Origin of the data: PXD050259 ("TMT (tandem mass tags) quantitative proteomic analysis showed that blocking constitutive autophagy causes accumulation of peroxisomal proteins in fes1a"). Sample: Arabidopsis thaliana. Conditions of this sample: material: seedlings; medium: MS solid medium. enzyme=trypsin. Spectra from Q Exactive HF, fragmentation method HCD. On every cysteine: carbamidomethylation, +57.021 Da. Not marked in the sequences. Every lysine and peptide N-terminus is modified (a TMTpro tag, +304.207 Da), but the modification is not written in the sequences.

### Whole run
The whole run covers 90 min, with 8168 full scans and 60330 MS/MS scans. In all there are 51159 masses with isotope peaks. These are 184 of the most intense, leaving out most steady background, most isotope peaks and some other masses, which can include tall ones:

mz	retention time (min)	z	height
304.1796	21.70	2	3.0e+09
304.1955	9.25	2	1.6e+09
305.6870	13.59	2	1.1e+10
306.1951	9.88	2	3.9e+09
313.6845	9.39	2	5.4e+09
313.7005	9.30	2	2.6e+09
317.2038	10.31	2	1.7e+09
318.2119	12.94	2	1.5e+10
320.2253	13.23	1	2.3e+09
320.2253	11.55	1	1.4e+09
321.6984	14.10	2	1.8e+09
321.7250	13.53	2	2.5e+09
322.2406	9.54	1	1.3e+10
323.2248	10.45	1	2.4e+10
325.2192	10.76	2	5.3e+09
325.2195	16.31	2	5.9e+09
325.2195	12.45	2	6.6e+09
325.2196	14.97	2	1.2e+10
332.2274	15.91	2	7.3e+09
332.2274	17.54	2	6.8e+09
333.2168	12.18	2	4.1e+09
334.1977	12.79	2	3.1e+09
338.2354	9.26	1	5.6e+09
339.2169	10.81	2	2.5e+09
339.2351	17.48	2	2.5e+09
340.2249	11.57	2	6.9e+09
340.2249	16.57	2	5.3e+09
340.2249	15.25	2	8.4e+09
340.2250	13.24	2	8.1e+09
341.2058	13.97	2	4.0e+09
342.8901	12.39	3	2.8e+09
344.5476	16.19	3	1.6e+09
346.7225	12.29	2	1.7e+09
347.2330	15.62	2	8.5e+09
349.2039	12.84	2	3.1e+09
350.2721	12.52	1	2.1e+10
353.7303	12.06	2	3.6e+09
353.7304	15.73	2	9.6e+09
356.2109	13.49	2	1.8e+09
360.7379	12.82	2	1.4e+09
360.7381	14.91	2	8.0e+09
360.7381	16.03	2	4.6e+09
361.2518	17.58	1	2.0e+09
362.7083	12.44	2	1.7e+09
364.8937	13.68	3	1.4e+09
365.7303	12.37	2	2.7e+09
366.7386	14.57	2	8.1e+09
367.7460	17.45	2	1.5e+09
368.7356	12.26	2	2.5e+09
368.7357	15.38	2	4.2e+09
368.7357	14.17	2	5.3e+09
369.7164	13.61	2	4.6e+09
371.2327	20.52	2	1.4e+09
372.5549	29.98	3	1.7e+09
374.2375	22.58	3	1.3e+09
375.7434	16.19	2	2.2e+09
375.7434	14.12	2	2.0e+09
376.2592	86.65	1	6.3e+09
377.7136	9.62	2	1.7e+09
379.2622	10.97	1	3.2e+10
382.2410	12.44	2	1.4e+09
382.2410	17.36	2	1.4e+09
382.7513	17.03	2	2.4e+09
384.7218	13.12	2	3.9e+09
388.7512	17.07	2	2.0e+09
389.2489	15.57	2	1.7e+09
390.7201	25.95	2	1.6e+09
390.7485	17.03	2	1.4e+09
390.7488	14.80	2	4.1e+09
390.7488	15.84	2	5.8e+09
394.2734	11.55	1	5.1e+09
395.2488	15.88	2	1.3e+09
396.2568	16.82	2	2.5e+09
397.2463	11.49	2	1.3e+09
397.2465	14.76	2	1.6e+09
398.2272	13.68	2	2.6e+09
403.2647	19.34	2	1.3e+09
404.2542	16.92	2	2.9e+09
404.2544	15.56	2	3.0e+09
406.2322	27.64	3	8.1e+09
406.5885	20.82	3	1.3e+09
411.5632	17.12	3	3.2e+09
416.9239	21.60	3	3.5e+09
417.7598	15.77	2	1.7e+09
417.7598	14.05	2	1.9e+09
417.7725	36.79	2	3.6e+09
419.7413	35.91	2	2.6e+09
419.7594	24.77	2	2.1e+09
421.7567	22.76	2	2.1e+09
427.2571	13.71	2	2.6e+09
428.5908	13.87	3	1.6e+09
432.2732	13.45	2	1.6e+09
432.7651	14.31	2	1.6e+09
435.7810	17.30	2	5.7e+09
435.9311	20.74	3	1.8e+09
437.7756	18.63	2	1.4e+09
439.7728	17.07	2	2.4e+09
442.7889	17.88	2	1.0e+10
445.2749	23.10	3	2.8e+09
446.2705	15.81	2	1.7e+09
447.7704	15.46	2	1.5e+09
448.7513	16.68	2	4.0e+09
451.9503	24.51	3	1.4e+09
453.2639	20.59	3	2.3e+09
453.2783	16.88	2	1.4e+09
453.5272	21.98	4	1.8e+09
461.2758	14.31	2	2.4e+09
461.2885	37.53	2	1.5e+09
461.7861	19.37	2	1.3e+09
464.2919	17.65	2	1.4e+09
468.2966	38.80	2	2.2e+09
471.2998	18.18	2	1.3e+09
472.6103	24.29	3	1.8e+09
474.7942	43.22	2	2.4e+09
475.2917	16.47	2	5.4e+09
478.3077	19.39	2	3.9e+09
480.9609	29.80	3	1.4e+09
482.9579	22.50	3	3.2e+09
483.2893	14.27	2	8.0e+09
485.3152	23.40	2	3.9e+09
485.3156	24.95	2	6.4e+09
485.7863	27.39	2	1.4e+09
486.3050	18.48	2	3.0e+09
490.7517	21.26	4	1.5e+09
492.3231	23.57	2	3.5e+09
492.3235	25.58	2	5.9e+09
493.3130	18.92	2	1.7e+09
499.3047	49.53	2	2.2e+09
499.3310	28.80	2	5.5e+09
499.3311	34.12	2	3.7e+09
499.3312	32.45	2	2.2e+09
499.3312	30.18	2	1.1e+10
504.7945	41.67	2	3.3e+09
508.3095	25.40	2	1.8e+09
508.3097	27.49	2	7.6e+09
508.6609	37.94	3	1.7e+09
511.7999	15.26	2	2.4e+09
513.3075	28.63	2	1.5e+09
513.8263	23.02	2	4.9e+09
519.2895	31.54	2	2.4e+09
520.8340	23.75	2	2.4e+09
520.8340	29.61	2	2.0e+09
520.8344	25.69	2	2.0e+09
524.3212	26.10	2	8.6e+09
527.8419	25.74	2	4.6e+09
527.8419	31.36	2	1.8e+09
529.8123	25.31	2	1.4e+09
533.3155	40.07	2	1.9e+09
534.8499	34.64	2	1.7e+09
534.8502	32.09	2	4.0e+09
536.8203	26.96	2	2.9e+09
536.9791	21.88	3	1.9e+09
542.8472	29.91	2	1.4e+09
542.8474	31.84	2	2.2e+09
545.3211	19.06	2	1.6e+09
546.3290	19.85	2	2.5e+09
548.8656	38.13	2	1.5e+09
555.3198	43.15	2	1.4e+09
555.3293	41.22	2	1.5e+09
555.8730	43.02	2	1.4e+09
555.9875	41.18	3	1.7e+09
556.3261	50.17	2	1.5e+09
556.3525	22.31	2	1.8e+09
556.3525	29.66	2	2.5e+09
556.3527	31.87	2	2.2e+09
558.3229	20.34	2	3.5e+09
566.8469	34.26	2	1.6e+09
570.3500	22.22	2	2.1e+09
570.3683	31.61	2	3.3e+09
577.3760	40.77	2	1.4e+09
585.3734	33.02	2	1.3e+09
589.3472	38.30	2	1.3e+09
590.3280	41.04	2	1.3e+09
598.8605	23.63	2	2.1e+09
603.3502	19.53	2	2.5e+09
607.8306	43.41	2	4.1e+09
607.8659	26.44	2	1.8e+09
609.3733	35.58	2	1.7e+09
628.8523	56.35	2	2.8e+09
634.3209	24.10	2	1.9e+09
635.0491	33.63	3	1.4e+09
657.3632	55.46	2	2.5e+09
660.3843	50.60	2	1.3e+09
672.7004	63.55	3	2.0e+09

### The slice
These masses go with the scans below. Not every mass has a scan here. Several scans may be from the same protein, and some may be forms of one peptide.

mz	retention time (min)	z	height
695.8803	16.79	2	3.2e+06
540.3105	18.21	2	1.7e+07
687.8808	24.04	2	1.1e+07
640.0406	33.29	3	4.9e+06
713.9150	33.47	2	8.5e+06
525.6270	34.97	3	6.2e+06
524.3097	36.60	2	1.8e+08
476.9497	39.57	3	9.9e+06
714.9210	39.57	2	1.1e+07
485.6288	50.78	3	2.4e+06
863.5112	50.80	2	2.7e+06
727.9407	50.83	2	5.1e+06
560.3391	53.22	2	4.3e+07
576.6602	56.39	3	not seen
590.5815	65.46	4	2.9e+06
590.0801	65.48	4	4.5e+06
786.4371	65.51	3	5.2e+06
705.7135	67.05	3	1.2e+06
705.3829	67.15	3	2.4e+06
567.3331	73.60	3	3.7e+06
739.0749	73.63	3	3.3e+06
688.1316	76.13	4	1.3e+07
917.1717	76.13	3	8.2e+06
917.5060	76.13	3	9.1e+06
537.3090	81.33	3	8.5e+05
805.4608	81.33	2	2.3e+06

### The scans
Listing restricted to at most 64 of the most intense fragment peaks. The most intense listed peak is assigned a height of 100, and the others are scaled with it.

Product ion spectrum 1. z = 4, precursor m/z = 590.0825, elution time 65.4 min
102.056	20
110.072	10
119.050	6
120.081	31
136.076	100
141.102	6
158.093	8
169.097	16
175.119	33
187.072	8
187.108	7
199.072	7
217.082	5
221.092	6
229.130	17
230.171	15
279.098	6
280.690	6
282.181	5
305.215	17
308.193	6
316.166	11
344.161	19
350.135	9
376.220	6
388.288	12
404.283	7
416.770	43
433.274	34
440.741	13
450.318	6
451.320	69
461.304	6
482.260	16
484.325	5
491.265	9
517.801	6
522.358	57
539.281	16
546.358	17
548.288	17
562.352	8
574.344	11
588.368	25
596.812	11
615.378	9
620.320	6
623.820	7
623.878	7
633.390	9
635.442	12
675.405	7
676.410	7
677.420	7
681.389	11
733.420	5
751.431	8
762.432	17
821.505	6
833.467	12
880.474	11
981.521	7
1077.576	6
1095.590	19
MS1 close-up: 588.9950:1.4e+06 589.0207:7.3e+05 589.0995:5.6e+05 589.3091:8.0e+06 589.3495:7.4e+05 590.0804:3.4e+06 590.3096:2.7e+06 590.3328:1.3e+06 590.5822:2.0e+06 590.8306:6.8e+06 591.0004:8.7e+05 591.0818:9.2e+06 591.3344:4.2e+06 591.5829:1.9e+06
Peak labels:
Imm-E: 102.056
Imm-Y: 136.076
y1-NH3: 158.093
y1: 175.119
intact tag: 305.215
int AYD: 350.135
y4++: 416.770
b1: 433.274
y6++: 517.801
b2: 546.358
y7++: 574.344
b3-H2O: 615.378
y8++: 623.878
b3: 633.390
y9++: 681.389
b4: 762.432
b5: 833.467
Sequence: QISEAYDVLSDPQKR (0.99)

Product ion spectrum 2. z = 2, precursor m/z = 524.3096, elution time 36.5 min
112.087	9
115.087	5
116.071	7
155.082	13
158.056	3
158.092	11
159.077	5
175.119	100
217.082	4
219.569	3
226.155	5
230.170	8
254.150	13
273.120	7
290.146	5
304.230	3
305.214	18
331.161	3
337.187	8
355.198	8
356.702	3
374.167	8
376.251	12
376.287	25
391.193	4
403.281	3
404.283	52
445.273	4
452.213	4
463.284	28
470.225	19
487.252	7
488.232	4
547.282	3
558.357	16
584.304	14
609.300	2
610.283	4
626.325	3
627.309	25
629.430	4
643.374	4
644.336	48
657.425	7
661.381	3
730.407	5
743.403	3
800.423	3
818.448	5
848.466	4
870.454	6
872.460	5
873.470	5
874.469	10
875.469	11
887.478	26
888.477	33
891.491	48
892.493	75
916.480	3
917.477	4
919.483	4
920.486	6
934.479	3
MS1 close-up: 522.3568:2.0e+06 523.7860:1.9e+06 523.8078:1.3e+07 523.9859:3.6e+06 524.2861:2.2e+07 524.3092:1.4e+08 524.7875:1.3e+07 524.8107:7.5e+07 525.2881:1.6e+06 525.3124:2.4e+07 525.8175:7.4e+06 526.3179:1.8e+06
Peak labels:
Imm-R-NH3: 112.087
y1-NH3: 158.092
y1: 175.119
int PGV: 254.150
y2-NH3: 273.120
y2: 290.146
intact tag: 305.214
int PGVT: 355.198
y3-NH3: 374.167
a1: 376.287
y3: 391.193
b1: 404.283
int PGVTD: 470.225
y5: 547.282
b3: 558.357
y6-H2O: 626.325
y6-NH3: 627.309
a4: 629.430
y6: 644.336
b4: 657.425
Sequence: VPGVTDR (0.99)

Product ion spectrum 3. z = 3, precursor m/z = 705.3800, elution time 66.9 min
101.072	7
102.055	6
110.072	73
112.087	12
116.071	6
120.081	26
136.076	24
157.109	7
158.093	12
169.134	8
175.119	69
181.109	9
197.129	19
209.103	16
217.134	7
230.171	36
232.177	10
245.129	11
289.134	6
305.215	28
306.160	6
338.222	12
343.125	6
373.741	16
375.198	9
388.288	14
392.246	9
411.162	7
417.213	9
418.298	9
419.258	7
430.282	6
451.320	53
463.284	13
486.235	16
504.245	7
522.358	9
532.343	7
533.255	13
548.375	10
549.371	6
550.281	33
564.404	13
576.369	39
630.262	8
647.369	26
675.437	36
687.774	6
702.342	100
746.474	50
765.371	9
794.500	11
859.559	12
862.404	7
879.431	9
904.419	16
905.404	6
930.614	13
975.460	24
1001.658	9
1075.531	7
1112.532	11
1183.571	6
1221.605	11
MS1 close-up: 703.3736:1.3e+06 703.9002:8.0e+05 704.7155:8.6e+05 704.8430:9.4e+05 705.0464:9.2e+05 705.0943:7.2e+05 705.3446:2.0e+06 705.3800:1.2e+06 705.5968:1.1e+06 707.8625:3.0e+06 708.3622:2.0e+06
Peak labels:
Imm-E: 102.055
Imm-H: 110.072
Imm-R-NH3: 112.087
y1-H2O: 157.109
y1-NH3: 158.093
y1: 175.119
int AH-CO: 181.109
int AH: 209.103
intact tag: 305.215
y3: 375.198
b1: 392.246
int HASD: 411.162
b2: 463.284
y4-H2O: 486.235
y4: 504.245
a3: 548.375
b3: 576.369
b4: 675.437
y6: 702.342
b5: 746.474
b6: 859.559
Sequence: SALVALAAHASDPTEAER picked at isotope +1 (0.99)

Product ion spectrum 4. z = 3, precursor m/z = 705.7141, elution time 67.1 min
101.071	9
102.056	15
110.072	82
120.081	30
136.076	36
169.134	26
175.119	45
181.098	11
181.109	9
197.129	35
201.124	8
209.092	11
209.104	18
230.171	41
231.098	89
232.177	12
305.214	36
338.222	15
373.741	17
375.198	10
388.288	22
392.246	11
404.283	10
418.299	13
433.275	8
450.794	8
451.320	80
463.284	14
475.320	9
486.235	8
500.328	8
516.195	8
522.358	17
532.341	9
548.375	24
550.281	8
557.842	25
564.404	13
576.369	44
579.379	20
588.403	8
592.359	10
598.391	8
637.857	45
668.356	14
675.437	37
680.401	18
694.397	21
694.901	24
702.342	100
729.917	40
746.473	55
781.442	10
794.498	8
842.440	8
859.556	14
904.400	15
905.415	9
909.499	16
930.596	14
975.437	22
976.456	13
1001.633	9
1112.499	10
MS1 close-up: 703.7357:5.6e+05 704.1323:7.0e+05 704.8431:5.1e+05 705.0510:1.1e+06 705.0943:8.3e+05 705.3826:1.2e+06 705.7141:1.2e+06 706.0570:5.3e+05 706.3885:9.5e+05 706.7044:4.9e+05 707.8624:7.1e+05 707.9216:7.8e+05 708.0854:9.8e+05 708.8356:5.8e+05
Peak labels:
Imm-E: 102.056
Imm-H: 110.072
y1: 175.119
intact tag: 305.214
y3: 375.198
b1: 392.246
b2: 463.284
y4-H2O: 486.235
a3: 548.375
b3: 576.369
b4: 675.437
y6: 702.342
b5: 746.473
b6: 859.556
y8: 904.400
b7: 930.596
y9: 975.437
b8: 1001.633
y10: 1112.499
Sequence: SALVALAAHASDPTEAER picked at isotope +2 (0.99)

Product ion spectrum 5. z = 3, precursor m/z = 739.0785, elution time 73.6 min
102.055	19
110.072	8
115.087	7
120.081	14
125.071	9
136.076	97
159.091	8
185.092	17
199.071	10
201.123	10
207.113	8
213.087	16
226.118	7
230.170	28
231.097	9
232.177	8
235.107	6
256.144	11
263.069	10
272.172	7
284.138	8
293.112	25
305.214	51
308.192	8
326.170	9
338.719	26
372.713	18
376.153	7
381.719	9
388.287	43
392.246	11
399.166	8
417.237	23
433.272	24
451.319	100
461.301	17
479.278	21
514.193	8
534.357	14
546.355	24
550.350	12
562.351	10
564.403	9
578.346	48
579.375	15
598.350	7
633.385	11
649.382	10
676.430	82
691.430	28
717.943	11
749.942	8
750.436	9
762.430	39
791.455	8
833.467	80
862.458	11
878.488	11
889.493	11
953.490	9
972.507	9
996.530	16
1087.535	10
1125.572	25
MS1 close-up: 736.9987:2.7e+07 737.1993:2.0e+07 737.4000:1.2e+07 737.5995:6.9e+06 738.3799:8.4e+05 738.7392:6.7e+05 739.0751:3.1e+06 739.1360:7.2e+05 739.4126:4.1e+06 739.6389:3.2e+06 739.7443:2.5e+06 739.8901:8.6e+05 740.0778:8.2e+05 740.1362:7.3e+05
Peak labels:
Imm-E: 102.055
Imm-Y: 136.076
int DP-CO: 185.092
int IS: 201.123
int AY-CO: 207.113
int DP: 213.087
int PQ: 226.118
int AY: 235.107
int YE: 293.112
intact tag: 305.214
y3++: 338.719
b1: 433.272
y1: 451.319
b2: 546.355
y2-NH3: 562.351
y2: 579.375
b3: 633.385
y3: 676.430
b4: 762.430
y4: 791.455
b5: 833.467
y5: 878.488
b6: 996.530
b7: 1125.572
Sequence: QISEAYEVLSDPQK (0.99)

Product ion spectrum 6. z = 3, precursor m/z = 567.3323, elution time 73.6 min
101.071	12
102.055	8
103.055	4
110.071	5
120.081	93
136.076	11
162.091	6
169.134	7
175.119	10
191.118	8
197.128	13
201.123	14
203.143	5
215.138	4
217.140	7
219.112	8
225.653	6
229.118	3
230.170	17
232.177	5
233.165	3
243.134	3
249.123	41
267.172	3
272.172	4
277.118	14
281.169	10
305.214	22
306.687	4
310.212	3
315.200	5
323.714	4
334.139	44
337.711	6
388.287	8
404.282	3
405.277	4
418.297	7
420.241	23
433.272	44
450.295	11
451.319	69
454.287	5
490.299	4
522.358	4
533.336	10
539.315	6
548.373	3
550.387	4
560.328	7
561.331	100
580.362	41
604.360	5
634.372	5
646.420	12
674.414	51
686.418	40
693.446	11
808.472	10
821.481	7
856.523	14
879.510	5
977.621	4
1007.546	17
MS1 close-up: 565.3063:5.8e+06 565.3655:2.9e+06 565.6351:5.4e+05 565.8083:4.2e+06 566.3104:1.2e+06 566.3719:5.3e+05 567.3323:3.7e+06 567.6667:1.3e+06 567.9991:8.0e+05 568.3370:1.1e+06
Peak labels:
Imm-Q: 101.071
Imm-E: 102.055
Imm-F: 120.081
int FA-CO: 191.118
int DL-CO: 201.123
int LE-CO: 215.138
int FA: 219.112
int DL: 229.118
int LE: 243.134
intact tag: 305.214
int FAD: 334.139
a1: 405.277
b1: 433.272
y1: 451.319
a2: 533.336
b2: 561.331
y2: 580.362
a3: 646.420
b3: 674.414
y3: 693.446
y4: 808.472
b4: 821.481
y5: 879.510
b6: 1007.546
Sequence: QQIFADLEK (0.99)

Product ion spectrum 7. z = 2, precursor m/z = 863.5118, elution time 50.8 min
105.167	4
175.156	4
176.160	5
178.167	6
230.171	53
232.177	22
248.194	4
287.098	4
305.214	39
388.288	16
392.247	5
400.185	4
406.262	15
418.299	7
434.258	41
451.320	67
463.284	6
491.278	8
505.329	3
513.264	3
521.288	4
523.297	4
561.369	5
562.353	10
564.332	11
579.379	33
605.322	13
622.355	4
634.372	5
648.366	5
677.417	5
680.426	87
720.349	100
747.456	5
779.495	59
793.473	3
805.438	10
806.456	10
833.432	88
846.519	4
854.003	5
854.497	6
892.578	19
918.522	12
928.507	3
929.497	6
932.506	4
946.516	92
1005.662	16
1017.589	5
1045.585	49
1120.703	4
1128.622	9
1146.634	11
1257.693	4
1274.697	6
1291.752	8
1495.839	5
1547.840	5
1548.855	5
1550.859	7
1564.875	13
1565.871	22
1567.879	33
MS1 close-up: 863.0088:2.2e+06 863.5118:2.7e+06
Peak labels:
int GND: 287.098
intact tag: 305.214
int GNDL: 400.185
a1: 406.262
b1: 434.258
y1: 451.320
a2: 463.284
b2: 491.278
y2-H2O: 561.369
y2-NH3: 562.353
y2: 579.379
b3: 605.322
y3: 680.426
b4: 720.349
y4: 779.495
a5: 805.438
b5: 833.432
precursor-H2O++: 854.003
precursor-NH3++: 854.497
y5: 892.578
a6: 918.522
b6-H2O: 928.507
b6-NH3: 929.497
b6: 946.516
y6: 1005.662
a7: 1017.589
b7: 1045.585
b8-H2O: 1128.622
b8: 1146.634
b9: 1274.697
y9: 1291.752
Sequence: EGNDLIVTQK picked at isotope +1 (0.99)

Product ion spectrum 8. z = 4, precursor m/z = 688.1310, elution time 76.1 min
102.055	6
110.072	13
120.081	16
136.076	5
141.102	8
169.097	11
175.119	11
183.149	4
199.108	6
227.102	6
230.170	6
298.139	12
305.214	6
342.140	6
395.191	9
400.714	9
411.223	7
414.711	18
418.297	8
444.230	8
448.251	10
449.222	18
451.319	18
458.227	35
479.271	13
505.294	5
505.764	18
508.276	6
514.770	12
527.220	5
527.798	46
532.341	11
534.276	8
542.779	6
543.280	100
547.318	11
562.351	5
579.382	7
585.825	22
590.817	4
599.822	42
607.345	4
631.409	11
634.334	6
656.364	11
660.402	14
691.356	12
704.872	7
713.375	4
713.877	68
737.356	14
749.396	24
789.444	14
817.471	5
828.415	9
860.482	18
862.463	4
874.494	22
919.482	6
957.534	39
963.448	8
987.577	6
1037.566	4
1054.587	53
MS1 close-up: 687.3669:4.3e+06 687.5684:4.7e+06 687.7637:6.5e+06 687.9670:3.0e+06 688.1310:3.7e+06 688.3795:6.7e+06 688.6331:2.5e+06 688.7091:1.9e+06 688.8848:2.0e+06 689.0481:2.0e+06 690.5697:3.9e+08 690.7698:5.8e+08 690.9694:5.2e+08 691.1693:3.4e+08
Peak labels:
Imm-E: 102.055
Imm-H: 110.072
int PA-CO: 141.102
int PA: 169.097
y1: 175.119
int PAE: 298.139
intact tag: 305.214
int PPAE: 395.191
int PAEL: 411.223
b5++: 414.711
y4: 448.251
b6-H2O++: 449.222
b6++: 458.227
y9++: 479.271
b2: 505.294
b7-H2O++: 505.764
int PPAEL: 508.276
b7++: 514.770
y10++: 527.798
b8-H2O++: 534.276
b8++: 543.280
y5: 547.318
b9-H2O++: 590.817
b9++: 599.822
int PPAELV: 607.345
b3: 634.334
b10++: 656.364
y6: 660.402
b4: 691.356
b11-H2O++: 704.872
b11++: 713.877
b12++: 749.396
y7: 789.444
b5: 828.415
y8: 860.482
y9: 957.534
y10-NH3: 1037.566
y10: 1054.587
Sequence: AEEGHSLGLIDAVVPPAELVTTAR (0.99)

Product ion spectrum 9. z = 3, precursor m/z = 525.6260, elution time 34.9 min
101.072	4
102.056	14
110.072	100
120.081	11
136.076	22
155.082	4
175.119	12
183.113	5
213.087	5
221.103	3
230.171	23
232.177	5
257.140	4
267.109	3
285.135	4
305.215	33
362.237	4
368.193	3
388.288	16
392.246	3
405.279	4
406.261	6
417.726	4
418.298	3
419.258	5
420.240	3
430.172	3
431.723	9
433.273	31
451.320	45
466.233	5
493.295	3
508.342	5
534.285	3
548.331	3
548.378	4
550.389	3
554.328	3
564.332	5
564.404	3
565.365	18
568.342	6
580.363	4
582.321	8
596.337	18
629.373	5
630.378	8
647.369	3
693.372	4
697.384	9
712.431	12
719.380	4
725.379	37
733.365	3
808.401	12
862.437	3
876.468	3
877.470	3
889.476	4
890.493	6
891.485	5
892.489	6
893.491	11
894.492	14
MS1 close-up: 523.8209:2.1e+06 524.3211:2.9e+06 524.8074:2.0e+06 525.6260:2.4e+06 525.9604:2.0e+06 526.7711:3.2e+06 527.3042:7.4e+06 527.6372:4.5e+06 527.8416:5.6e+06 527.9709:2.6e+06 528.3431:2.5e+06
Peak labels:
Imm-Q: 101.072
Imm-E: 102.056
Imm-H: 110.072
Imm-F: 120.081
Imm-Y: 136.076
int HF-CO: 257.140
int EH: 267.109
int HF: 285.135
intact tag: 305.215
a1: 405.279
int YEH: 430.172
b4++: 431.723
b1: 433.273
y1: 451.320
y2: 565.365
a2: 568.342
b2: 596.337
a3: 697.384
y3: 712.431
b3: 725.379
b4: 862.437
Sequence: QYEHFNK picked at isotope +1 (0.99)

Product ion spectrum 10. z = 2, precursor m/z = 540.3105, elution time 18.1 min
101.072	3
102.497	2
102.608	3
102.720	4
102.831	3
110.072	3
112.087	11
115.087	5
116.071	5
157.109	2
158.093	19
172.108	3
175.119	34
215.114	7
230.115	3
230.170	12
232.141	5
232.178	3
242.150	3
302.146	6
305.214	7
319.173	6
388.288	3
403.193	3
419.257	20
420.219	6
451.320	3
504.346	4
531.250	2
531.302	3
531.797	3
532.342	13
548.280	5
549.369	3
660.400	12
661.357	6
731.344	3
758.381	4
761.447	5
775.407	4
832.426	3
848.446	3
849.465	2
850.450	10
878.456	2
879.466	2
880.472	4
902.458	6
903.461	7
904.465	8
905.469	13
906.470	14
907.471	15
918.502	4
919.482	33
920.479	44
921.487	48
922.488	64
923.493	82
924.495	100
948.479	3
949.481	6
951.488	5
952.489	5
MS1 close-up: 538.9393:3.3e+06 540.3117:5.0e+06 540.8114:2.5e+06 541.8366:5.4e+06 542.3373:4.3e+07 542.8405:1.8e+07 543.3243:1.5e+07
Peak labels:
Imm-Q: 101.072
Imm-R-NH3: 112.087
y1-H2O: 157.109
y1-NH3: 158.093
y1: 175.119
y2-NH3: 215.114
y2: 232.141
y3-NH3: 302.146
intact tag: 305.214
y3: 319.173
y4-NH3: 403.193
b1: 419.257
y4: 420.219
a2: 504.346
y5-NH3: 531.250
precursor-H2O++: 531.302
precursor-NH3++: 531.797
b2: 532.342
y5: 548.280
b3: 660.400
y6: 661.357
b4: 761.447
Sequence: NLQTSGR (0.99)

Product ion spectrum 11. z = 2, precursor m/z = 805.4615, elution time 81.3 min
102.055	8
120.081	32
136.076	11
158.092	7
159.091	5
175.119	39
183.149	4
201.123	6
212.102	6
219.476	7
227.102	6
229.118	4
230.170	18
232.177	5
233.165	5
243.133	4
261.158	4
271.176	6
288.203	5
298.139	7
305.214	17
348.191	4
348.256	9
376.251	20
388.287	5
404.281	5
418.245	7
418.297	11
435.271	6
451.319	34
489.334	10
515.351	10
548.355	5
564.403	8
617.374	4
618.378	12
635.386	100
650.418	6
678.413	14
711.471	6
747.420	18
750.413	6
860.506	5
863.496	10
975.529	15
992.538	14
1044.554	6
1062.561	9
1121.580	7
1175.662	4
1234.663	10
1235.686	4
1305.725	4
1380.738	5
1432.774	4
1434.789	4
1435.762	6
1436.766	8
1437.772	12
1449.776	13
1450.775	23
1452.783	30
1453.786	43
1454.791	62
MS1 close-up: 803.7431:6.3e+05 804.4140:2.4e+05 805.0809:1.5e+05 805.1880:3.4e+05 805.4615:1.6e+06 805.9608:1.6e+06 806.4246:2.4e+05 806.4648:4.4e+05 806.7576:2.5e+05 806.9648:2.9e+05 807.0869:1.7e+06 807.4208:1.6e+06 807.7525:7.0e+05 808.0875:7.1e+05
Peak labels:
Imm-E: 102.055
Imm-F: 120.081
y1-NH3: 158.092
y1: 175.119
int SL: 201.123
int LD: 229.118
int LF-CO: 233.165
int LE: 243.133
int LF: 261.158
y2-NH3: 271.176
y2: 288.203
intact tag: 305.214
int SLF: 348.191
a1: 348.256
b1: 376.251
y3-NH3: 418.245
y3: 435.271
b2: 489.334
y4: 548.355
y5-H2O: 617.374
b3: 618.378
y5: 635.386
b4: 747.420
y6: 750.413
b5: 860.506
y7: 863.496
b6: 975.529
y8: 992.538
b7-H2O: 1044.554
b7: 1062.561
y9: 1121.580
y10: 1234.663
Sequence: ALEELDSLFLR (0.99)

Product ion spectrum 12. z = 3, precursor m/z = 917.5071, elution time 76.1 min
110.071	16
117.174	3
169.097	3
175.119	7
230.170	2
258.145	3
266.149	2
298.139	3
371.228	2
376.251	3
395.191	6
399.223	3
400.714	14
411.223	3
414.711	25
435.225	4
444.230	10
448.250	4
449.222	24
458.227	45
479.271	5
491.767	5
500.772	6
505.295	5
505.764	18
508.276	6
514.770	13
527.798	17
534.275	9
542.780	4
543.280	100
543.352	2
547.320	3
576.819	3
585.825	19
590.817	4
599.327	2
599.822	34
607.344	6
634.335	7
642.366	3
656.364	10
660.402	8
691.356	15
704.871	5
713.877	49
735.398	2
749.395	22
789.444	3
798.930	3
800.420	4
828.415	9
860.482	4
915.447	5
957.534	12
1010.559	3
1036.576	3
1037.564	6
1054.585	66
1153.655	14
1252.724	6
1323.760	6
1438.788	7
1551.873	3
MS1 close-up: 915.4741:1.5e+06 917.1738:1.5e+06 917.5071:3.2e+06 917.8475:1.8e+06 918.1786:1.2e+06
Peak labels:
Imm-H: 110.071
int PA: 169.097
y1: 175.119
int SLG: 258.145
int PPA: 266.149
int PAE: 298.139
int SLGL: 371.228
b1: 376.251
int PPAE: 395.191
int GLID: 399.223
int PAEL: 411.223
b5++: 414.711
y4: 448.250
b6-H2O++: 449.222
b6++: 458.227
y9++: 479.271
b2: 505.295
b7-H2O++: 505.764
int PPAEL: 508.276
b7++: 514.770
y10++: 527.798
b8-H2O++: 534.275
b8++: 543.280
y5: 547.320
b9-H2O++: 590.817
b9++: 599.822
int PPAELV: 607.344
b3: 634.335
b10++: 656.364
y6: 660.402
b4: 691.356
b11-H2O++: 704.871
b11++: 713.877
b12++: 749.395
y7: 789.444
b13++: 798.930
a5: 800.420
b5: 828.415
y8: 860.482
b6: 915.447
y9: 957.534
y10-H2O: 1036.576
y10-NH3: 1037.564
y10: 1054.585
y11: 1153.655
y12: 1252.724
y13: 1323.760
y14: 1438.788
y15: 1551.873
Sequence: AEEGHSLGLIDAVVPPAELVTTAR picked at isotope +1 (0.99)

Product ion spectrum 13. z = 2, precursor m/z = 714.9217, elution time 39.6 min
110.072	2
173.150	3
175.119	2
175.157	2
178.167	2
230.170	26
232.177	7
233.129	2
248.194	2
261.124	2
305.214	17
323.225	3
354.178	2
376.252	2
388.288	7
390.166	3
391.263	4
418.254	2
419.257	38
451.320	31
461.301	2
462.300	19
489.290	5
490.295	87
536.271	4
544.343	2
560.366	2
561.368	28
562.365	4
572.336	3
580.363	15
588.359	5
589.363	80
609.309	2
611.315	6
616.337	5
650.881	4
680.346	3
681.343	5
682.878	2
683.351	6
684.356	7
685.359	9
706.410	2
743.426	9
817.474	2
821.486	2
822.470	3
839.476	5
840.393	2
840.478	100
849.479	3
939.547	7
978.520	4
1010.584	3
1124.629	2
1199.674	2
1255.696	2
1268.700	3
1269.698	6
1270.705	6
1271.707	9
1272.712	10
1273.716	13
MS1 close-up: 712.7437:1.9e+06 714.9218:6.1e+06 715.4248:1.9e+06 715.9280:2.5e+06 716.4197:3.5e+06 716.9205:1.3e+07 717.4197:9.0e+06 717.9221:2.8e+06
Peak labels:
int PY-CO: 233.129
int PY: 261.124
intact tag: 305.214
int PYE: 390.166
a1: 391.263
b1: 419.257
y1: 451.320
a2: 462.300
b2: 490.295
a3: 561.368
b3-NH3: 572.336
y2: 580.363
b3: 589.363
precursor-NH3++: 706.410
y3: 743.426
a5: 821.486
y4-H2O: 822.470
y4: 840.478
b5: 849.479
y5: 939.547
b6: 978.520
y6: 1010.584
Sequence: NAVPYEK (0.99)

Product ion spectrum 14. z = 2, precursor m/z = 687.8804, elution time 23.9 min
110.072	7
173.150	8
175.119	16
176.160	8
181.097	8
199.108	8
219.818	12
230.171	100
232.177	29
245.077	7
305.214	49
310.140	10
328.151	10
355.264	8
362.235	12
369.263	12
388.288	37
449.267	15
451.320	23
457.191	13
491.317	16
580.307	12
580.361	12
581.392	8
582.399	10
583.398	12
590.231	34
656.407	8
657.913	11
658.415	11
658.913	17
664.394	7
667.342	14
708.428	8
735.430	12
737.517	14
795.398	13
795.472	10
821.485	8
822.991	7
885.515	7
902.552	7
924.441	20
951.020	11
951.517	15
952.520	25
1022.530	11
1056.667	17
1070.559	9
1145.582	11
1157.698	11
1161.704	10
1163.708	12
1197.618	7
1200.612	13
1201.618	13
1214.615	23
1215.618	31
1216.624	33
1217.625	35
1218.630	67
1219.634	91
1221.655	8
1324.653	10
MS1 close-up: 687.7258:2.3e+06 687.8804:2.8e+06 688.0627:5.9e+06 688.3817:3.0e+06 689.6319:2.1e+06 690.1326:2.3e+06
Peak labels:
intact tag: 305.214
b1: 362.235
b2: 449.267
y1: 451.320
b3: 580.307
y2: 580.361
b4: 667.342
b5: 795.398
b6: 924.441
Sequence: GSMSQEK (0.90)

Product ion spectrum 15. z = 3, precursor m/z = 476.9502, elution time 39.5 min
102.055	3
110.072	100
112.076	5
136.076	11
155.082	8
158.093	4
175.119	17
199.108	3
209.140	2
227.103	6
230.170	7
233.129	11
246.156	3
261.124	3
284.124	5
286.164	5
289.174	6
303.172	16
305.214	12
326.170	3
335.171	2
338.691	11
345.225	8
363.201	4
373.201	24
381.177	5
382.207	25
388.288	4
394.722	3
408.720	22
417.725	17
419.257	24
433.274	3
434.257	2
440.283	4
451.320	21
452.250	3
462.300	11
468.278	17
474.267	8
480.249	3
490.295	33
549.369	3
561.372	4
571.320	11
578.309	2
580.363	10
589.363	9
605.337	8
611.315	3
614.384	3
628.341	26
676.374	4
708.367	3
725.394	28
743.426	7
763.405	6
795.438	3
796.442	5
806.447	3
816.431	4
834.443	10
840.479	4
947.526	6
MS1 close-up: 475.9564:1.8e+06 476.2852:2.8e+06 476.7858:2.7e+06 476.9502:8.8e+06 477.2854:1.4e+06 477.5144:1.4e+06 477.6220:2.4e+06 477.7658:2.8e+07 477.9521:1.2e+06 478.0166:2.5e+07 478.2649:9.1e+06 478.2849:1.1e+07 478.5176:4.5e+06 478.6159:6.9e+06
Same neutral mass as scan 13, at another charge and at about the same time. Shared peaks include that scan's b1, b2, b3, y1, y2, y3 and y4.
Peak labels:
Imm-E: 102.055
Imm-Y: 136.076
intact tag: 305.214
b1: 419.257
y1: 451.320
a2: 462.300
b2: 490.295
a3: 561.372
y2: 580.363
b3: 589.363
y3: 743.426
y4: 840.479
Sequence: NAVPYEK (0.98)
Apparently also in the isolation window: YHASAIHVPGPEVAR (4+), giving y1 175.119, y2 246.156, y3 345.225, y4 474.267, y5 571.320, b2 605.337, y6 628.341, b3 676.374, y7 725.394, b4 763.405, b5 834.443, b6 947.526

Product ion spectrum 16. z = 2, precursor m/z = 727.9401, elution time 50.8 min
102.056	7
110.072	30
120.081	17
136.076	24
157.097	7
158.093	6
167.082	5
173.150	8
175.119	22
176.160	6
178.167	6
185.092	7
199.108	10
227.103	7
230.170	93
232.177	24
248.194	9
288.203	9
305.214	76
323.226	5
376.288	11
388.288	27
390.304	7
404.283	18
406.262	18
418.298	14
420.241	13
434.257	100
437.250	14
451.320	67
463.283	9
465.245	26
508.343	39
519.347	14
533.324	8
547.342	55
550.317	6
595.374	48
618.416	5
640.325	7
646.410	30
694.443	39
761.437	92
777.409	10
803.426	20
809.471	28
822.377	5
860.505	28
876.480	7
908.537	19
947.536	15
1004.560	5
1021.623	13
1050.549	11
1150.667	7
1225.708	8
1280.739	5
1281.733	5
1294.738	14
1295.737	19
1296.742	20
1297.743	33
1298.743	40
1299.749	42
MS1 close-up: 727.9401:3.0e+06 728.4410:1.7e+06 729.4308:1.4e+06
Peak labels:
Imm-E: 102.056
intact tag: 305.214
a1: 406.262
b1: 434.257
y1: 451.320
y2: 508.343
a2: 519.347
b2: 547.342
y3: 595.374
a3: 618.416
b3: 646.410
y4: 694.443
b4: 761.437
y5: 809.471
b5: 860.505
y6: 908.537
b6: 947.536
b7: 1004.560
y7: 1021.623
Sequence: EIVDVSGK (0.99)

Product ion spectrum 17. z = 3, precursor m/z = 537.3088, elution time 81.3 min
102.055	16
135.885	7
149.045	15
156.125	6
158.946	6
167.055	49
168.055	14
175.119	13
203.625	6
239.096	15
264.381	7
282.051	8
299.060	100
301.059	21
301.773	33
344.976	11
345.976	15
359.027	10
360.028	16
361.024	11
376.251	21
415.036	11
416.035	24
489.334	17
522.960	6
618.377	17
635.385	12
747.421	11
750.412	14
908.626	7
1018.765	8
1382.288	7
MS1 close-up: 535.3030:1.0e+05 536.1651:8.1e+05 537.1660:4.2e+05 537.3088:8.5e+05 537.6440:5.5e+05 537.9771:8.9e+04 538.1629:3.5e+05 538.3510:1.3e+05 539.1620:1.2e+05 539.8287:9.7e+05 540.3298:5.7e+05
The same neutral mass as scan 11, in a different charge state and at about the same time. Shared peaks include scan 11's b1, b2, b3, b4, y1, y5 and y6.
Peak labels:
Imm-E: 102.055
y1: 175.119
b1: 376.251
b2: 489.334
b3: 618.377
y5: 635.385
b4: 747.421
y6: 750.412
Sequence: ALEELDSLFLR (0.99)

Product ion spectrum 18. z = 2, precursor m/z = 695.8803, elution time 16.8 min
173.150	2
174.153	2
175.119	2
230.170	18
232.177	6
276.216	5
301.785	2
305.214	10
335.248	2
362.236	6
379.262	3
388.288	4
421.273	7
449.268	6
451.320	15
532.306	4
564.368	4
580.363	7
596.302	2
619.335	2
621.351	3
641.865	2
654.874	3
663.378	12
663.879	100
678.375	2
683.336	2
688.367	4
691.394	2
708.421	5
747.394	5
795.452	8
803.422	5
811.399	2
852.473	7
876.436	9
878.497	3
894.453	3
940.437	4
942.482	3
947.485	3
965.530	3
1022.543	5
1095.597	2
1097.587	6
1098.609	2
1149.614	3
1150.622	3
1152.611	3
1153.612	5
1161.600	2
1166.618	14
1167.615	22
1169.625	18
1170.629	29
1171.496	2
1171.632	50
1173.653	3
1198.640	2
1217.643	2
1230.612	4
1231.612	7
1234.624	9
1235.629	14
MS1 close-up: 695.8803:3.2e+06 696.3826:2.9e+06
Relative to scan 14, the neutral mass is about 16.00 Da heavier. Recurring here: scan 14's b1, b2, y1 and y2. Moved by the same mass: scan 14's b3 to 596.302, b4 to 683.336, b5 to 811.399, b6 to 940.437.
Peak labels:
intact tag: 305.214
b1: 362.236
a2: 421.273
b2: 449.268
y1: 451.320
b3-CH4SO: 532.306
y2: 580.363
b3: 596.302
b4-CH4SO: 619.335
precursor-CH4SO++: 663.879
b4: 683.336
y3-NH3: 691.394
y3: 708.421
b5-CH4SO: 747.394
y4: 795.452
b5: 811.399
b6-CH4SO: 876.436
b6: 940.437
y5: 942.482
Sequence: GSM(ox)SQEK (0.90)

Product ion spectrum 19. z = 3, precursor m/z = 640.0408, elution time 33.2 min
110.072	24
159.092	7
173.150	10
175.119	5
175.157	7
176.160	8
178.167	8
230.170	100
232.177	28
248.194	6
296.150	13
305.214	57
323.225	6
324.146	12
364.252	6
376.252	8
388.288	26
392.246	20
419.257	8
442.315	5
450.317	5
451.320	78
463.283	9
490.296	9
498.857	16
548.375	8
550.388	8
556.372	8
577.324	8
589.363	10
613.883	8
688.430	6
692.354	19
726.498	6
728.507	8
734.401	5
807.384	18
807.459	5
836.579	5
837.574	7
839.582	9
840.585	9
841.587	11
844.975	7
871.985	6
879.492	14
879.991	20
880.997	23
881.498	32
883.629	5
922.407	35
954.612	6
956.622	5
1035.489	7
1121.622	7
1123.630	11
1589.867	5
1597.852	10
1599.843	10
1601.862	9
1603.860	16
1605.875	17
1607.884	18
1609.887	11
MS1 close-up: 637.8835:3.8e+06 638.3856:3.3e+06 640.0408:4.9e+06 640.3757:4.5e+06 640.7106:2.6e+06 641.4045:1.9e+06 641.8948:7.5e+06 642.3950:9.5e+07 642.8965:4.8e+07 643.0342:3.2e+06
Peak labels:
intact tag: 305.214
a1: 364.252
b1: 392.246
y2++: 442.315
y1: 451.320
b2: 463.283
y3++: 498.857
y4++: 556.372
b3: 577.324
y5++: 613.883
b4: 692.354
b8++: 734.401
b5: 807.384
y2: 883.629
b6: 922.407
b7: 1035.489
Sequence: SANDDDLKK (0.99)

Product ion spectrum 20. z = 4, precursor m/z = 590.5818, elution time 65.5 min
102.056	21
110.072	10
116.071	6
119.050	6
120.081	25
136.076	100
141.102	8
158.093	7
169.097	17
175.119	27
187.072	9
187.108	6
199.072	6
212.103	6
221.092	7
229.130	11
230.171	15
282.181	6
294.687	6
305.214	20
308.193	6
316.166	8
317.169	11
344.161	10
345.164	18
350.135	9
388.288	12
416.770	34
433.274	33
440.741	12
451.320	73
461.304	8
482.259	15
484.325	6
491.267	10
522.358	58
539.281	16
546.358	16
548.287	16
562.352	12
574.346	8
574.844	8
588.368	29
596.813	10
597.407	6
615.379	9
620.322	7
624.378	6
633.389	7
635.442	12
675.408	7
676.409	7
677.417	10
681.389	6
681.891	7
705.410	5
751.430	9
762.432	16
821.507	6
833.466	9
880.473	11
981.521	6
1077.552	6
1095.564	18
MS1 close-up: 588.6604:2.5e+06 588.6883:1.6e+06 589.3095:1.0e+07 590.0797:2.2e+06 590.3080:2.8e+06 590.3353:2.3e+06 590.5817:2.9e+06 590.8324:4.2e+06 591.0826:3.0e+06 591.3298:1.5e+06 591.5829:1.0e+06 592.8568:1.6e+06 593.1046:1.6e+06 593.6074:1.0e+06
Peak labels:
Imm-E: 102.056
Imm-Y: 136.076
y1-NH3: 158.093
y1: 175.119
intact tag: 305.214
int AYD: 350.135
y4++: 416.770
b1: 433.274
b2: 546.358
y7++: 574.346
y7++ iso1: 574.844
b3-H2O: 615.379
b3: 633.389
y9++: 681.389
y9++ iso1: 681.891
b4: 762.432
b5: 833.466
Sequence: QISEAYDVLSDPQKR picked at isotope +2 (0.99)

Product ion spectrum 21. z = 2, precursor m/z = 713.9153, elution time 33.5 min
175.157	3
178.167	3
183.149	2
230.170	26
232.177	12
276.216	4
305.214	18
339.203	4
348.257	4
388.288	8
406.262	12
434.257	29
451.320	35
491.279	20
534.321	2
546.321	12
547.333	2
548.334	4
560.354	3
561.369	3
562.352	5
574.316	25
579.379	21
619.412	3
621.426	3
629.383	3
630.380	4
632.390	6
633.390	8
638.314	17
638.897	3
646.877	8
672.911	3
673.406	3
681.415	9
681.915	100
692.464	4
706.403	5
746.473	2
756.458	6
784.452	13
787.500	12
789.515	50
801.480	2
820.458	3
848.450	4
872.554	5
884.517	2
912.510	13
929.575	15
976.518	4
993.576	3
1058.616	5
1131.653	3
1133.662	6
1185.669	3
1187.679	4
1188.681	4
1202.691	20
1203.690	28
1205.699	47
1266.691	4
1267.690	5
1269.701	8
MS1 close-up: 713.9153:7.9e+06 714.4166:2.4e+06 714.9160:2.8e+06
Peak labels:
intact tag: 305.214
int PLQ: 339.203
a1: 406.262
b1: 434.257
y1: 451.320
b2: 491.279
y2-H2O: 561.369
y2-NH3: 562.352
b3-CH4SO: 574.316
y2: 579.379
b3: 638.314
precursor-CH4SO++: 681.915
y3: 692.464
b5-CH4SO: 784.452
y4: 789.515
a5: 820.458
b5: 848.450
y5-CH4SO: 872.554
b6-CH4SO: 912.510
y6-CH4SO: 929.575
b6: 976.518
y6: 993.576
Sequence: EGM(ox)PLQK (0.99)

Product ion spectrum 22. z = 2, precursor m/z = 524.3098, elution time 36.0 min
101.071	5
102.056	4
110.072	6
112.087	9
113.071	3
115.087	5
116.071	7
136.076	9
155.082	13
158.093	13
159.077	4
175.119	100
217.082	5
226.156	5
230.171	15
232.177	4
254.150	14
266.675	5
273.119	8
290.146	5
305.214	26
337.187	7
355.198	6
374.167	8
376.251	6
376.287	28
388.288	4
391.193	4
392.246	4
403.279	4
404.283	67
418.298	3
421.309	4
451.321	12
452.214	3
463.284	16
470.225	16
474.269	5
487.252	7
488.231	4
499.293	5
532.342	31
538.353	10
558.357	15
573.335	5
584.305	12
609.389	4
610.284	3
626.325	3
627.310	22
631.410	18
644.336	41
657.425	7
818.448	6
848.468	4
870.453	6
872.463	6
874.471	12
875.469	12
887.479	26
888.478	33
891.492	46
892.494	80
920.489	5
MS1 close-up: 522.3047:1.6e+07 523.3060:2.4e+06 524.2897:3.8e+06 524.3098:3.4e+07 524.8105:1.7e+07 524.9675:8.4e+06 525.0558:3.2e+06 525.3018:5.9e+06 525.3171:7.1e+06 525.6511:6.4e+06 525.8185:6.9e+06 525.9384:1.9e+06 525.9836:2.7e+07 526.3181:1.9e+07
Same precursor as scan 2. Shared peaks include that scan's b1, b3, b4, y1, y2, y3 and y6.
Peak labels:
Imm-R-NH3: 112.087
y1-NH3: 158.093
y1: 175.119
int PGV: 254.150
y2-NH3: 273.119
y2: 290.146
intact tag: 305.214
int PGVT: 355.198
y3-NH3: 374.167
a1: 376.287
y3: 391.193
b1: 404.283
int PGVTD: 470.225
b3: 558.357
y6-H2O: 626.325
y6-NH3: 627.310
y6: 644.336
b4: 657.425
Sequence: VPGVTDR (0.98)

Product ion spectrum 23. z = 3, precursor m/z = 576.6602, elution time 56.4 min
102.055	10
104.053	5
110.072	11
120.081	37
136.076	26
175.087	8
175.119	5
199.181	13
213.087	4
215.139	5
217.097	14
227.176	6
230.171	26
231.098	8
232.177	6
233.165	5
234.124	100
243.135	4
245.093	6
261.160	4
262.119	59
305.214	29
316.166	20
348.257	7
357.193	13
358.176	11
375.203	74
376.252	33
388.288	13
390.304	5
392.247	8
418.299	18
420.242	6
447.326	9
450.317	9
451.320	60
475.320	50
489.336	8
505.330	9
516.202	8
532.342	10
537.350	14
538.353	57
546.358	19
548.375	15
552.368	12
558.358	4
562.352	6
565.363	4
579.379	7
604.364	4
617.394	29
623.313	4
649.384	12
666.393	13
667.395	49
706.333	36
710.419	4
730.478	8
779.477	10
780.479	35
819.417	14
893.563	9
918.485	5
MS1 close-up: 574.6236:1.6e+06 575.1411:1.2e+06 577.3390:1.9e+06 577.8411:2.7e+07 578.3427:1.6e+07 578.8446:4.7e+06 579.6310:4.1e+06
Peak labels:
Imm-M: 104.053
intact tag: 305.214
a1: 392.247
b1: 420.242
y1: 451.320
y2-NH3: 562.352
y2: 579.379
b4: 706.333
y3: 710.419
b5: 819.417
b6: 918.485
Sequence: DGNDLVVMQK picked at isotope +1 (0.90)

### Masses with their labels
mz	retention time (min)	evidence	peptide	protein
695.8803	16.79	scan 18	GSM(ox)SQEK	MFP2
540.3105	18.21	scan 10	NLQTSGR	ATR2
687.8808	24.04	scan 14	GSMSQEK	MFP2
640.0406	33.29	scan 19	SANDDDLKK	hypothetical protein (A0A178V4Q1)
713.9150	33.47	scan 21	EGM(ox)PLQK	hypothetical protein (A0A178V4Q1)
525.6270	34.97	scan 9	QYEHFNK picked at isotope +1	ATR2 (or a close relative)
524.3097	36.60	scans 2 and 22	VPGVTDR	MFP2
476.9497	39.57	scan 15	NAVPYEK	ATR2
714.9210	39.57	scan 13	NAVPYEK	ATR2
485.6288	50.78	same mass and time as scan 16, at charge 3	EIVDVSGK	hypothetical protein (A0A178V4Q1)
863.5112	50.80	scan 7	EGNDLIVTQK picked at isotope +1	hypothetical protein (A0A178V4Q1)
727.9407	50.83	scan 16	EIVDVSGK	hypothetical protein (A0A178V4Q1)
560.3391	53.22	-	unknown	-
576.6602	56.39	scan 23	DGNDLVVMQK picked at isotope +1	a variant or close relative of hypothetical protein (A0A178V4Q1)
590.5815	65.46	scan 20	QISEAYDVLSDPQKR picked at isotope +2	hypothetical protein (A0A178V4Q1)
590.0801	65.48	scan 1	QISEAYDVLSDPQKR	hypothetical protein (A0A178V4Q1)
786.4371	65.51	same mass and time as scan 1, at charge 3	QISEAYDVLSDPQKR	hypothetical protein (A0A178V4Q1)
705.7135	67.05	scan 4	SALVALAAHASDPTEAER picked at isotope +2	ATR2
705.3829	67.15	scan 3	SALVALAAHASDPTEAER picked at isotope +1	ATR2
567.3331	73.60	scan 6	QQIFADLEK	MFP2
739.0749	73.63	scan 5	QISEAYEVLSDPQK	a variant or close relative of hypothetical protein (A0A178V4Q1)
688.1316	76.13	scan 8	AEEGHSLGLIDAVVPPAELVTTAR	MFP2
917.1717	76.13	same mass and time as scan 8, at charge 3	AEEGHSLGLIDAVVPPAELVTTAR	MFP2
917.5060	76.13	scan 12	AEEGHSLGLIDAVVPPAELVTTAR picked at isotope +1	MFP2
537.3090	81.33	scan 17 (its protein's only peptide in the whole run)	ALEELDSLFLR	DUF7880 domain-containing protein (F4IUI9) (rests on one peptide)
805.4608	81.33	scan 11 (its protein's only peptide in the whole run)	ALEELDSLFLR	DUF7880 domain-containing protein (F4IUI9) (rests on one peptide)

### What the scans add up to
- Scans 1, 5, 7, 16, 19, 20, 21 and 23: 7 peptides of hypothetical protein (At4g28480, A0A178V4Q1) or of its close relatives.
- Scans 2, 6, 8, 12, 14, 18 and 22: 4 peptides of Peroxisomal fatty acid beta-oxidation multifunctional protein MFP2 (MFP2, Q9ZPI5). These scans cover residues 175-198, 299-305, 366-372 and 407-415 of its 725 residues.
- Scans 3, 4, 9, 10, 13 and 15: 4 peptides of NADPH--cytochrome P450 reductase 2 (ATR2, Q9SUM3). These scans cover residues 208-214, 420-437, 531-537 and 699-705 of its 711 residues. 1 of the peptides could also come from a close relative.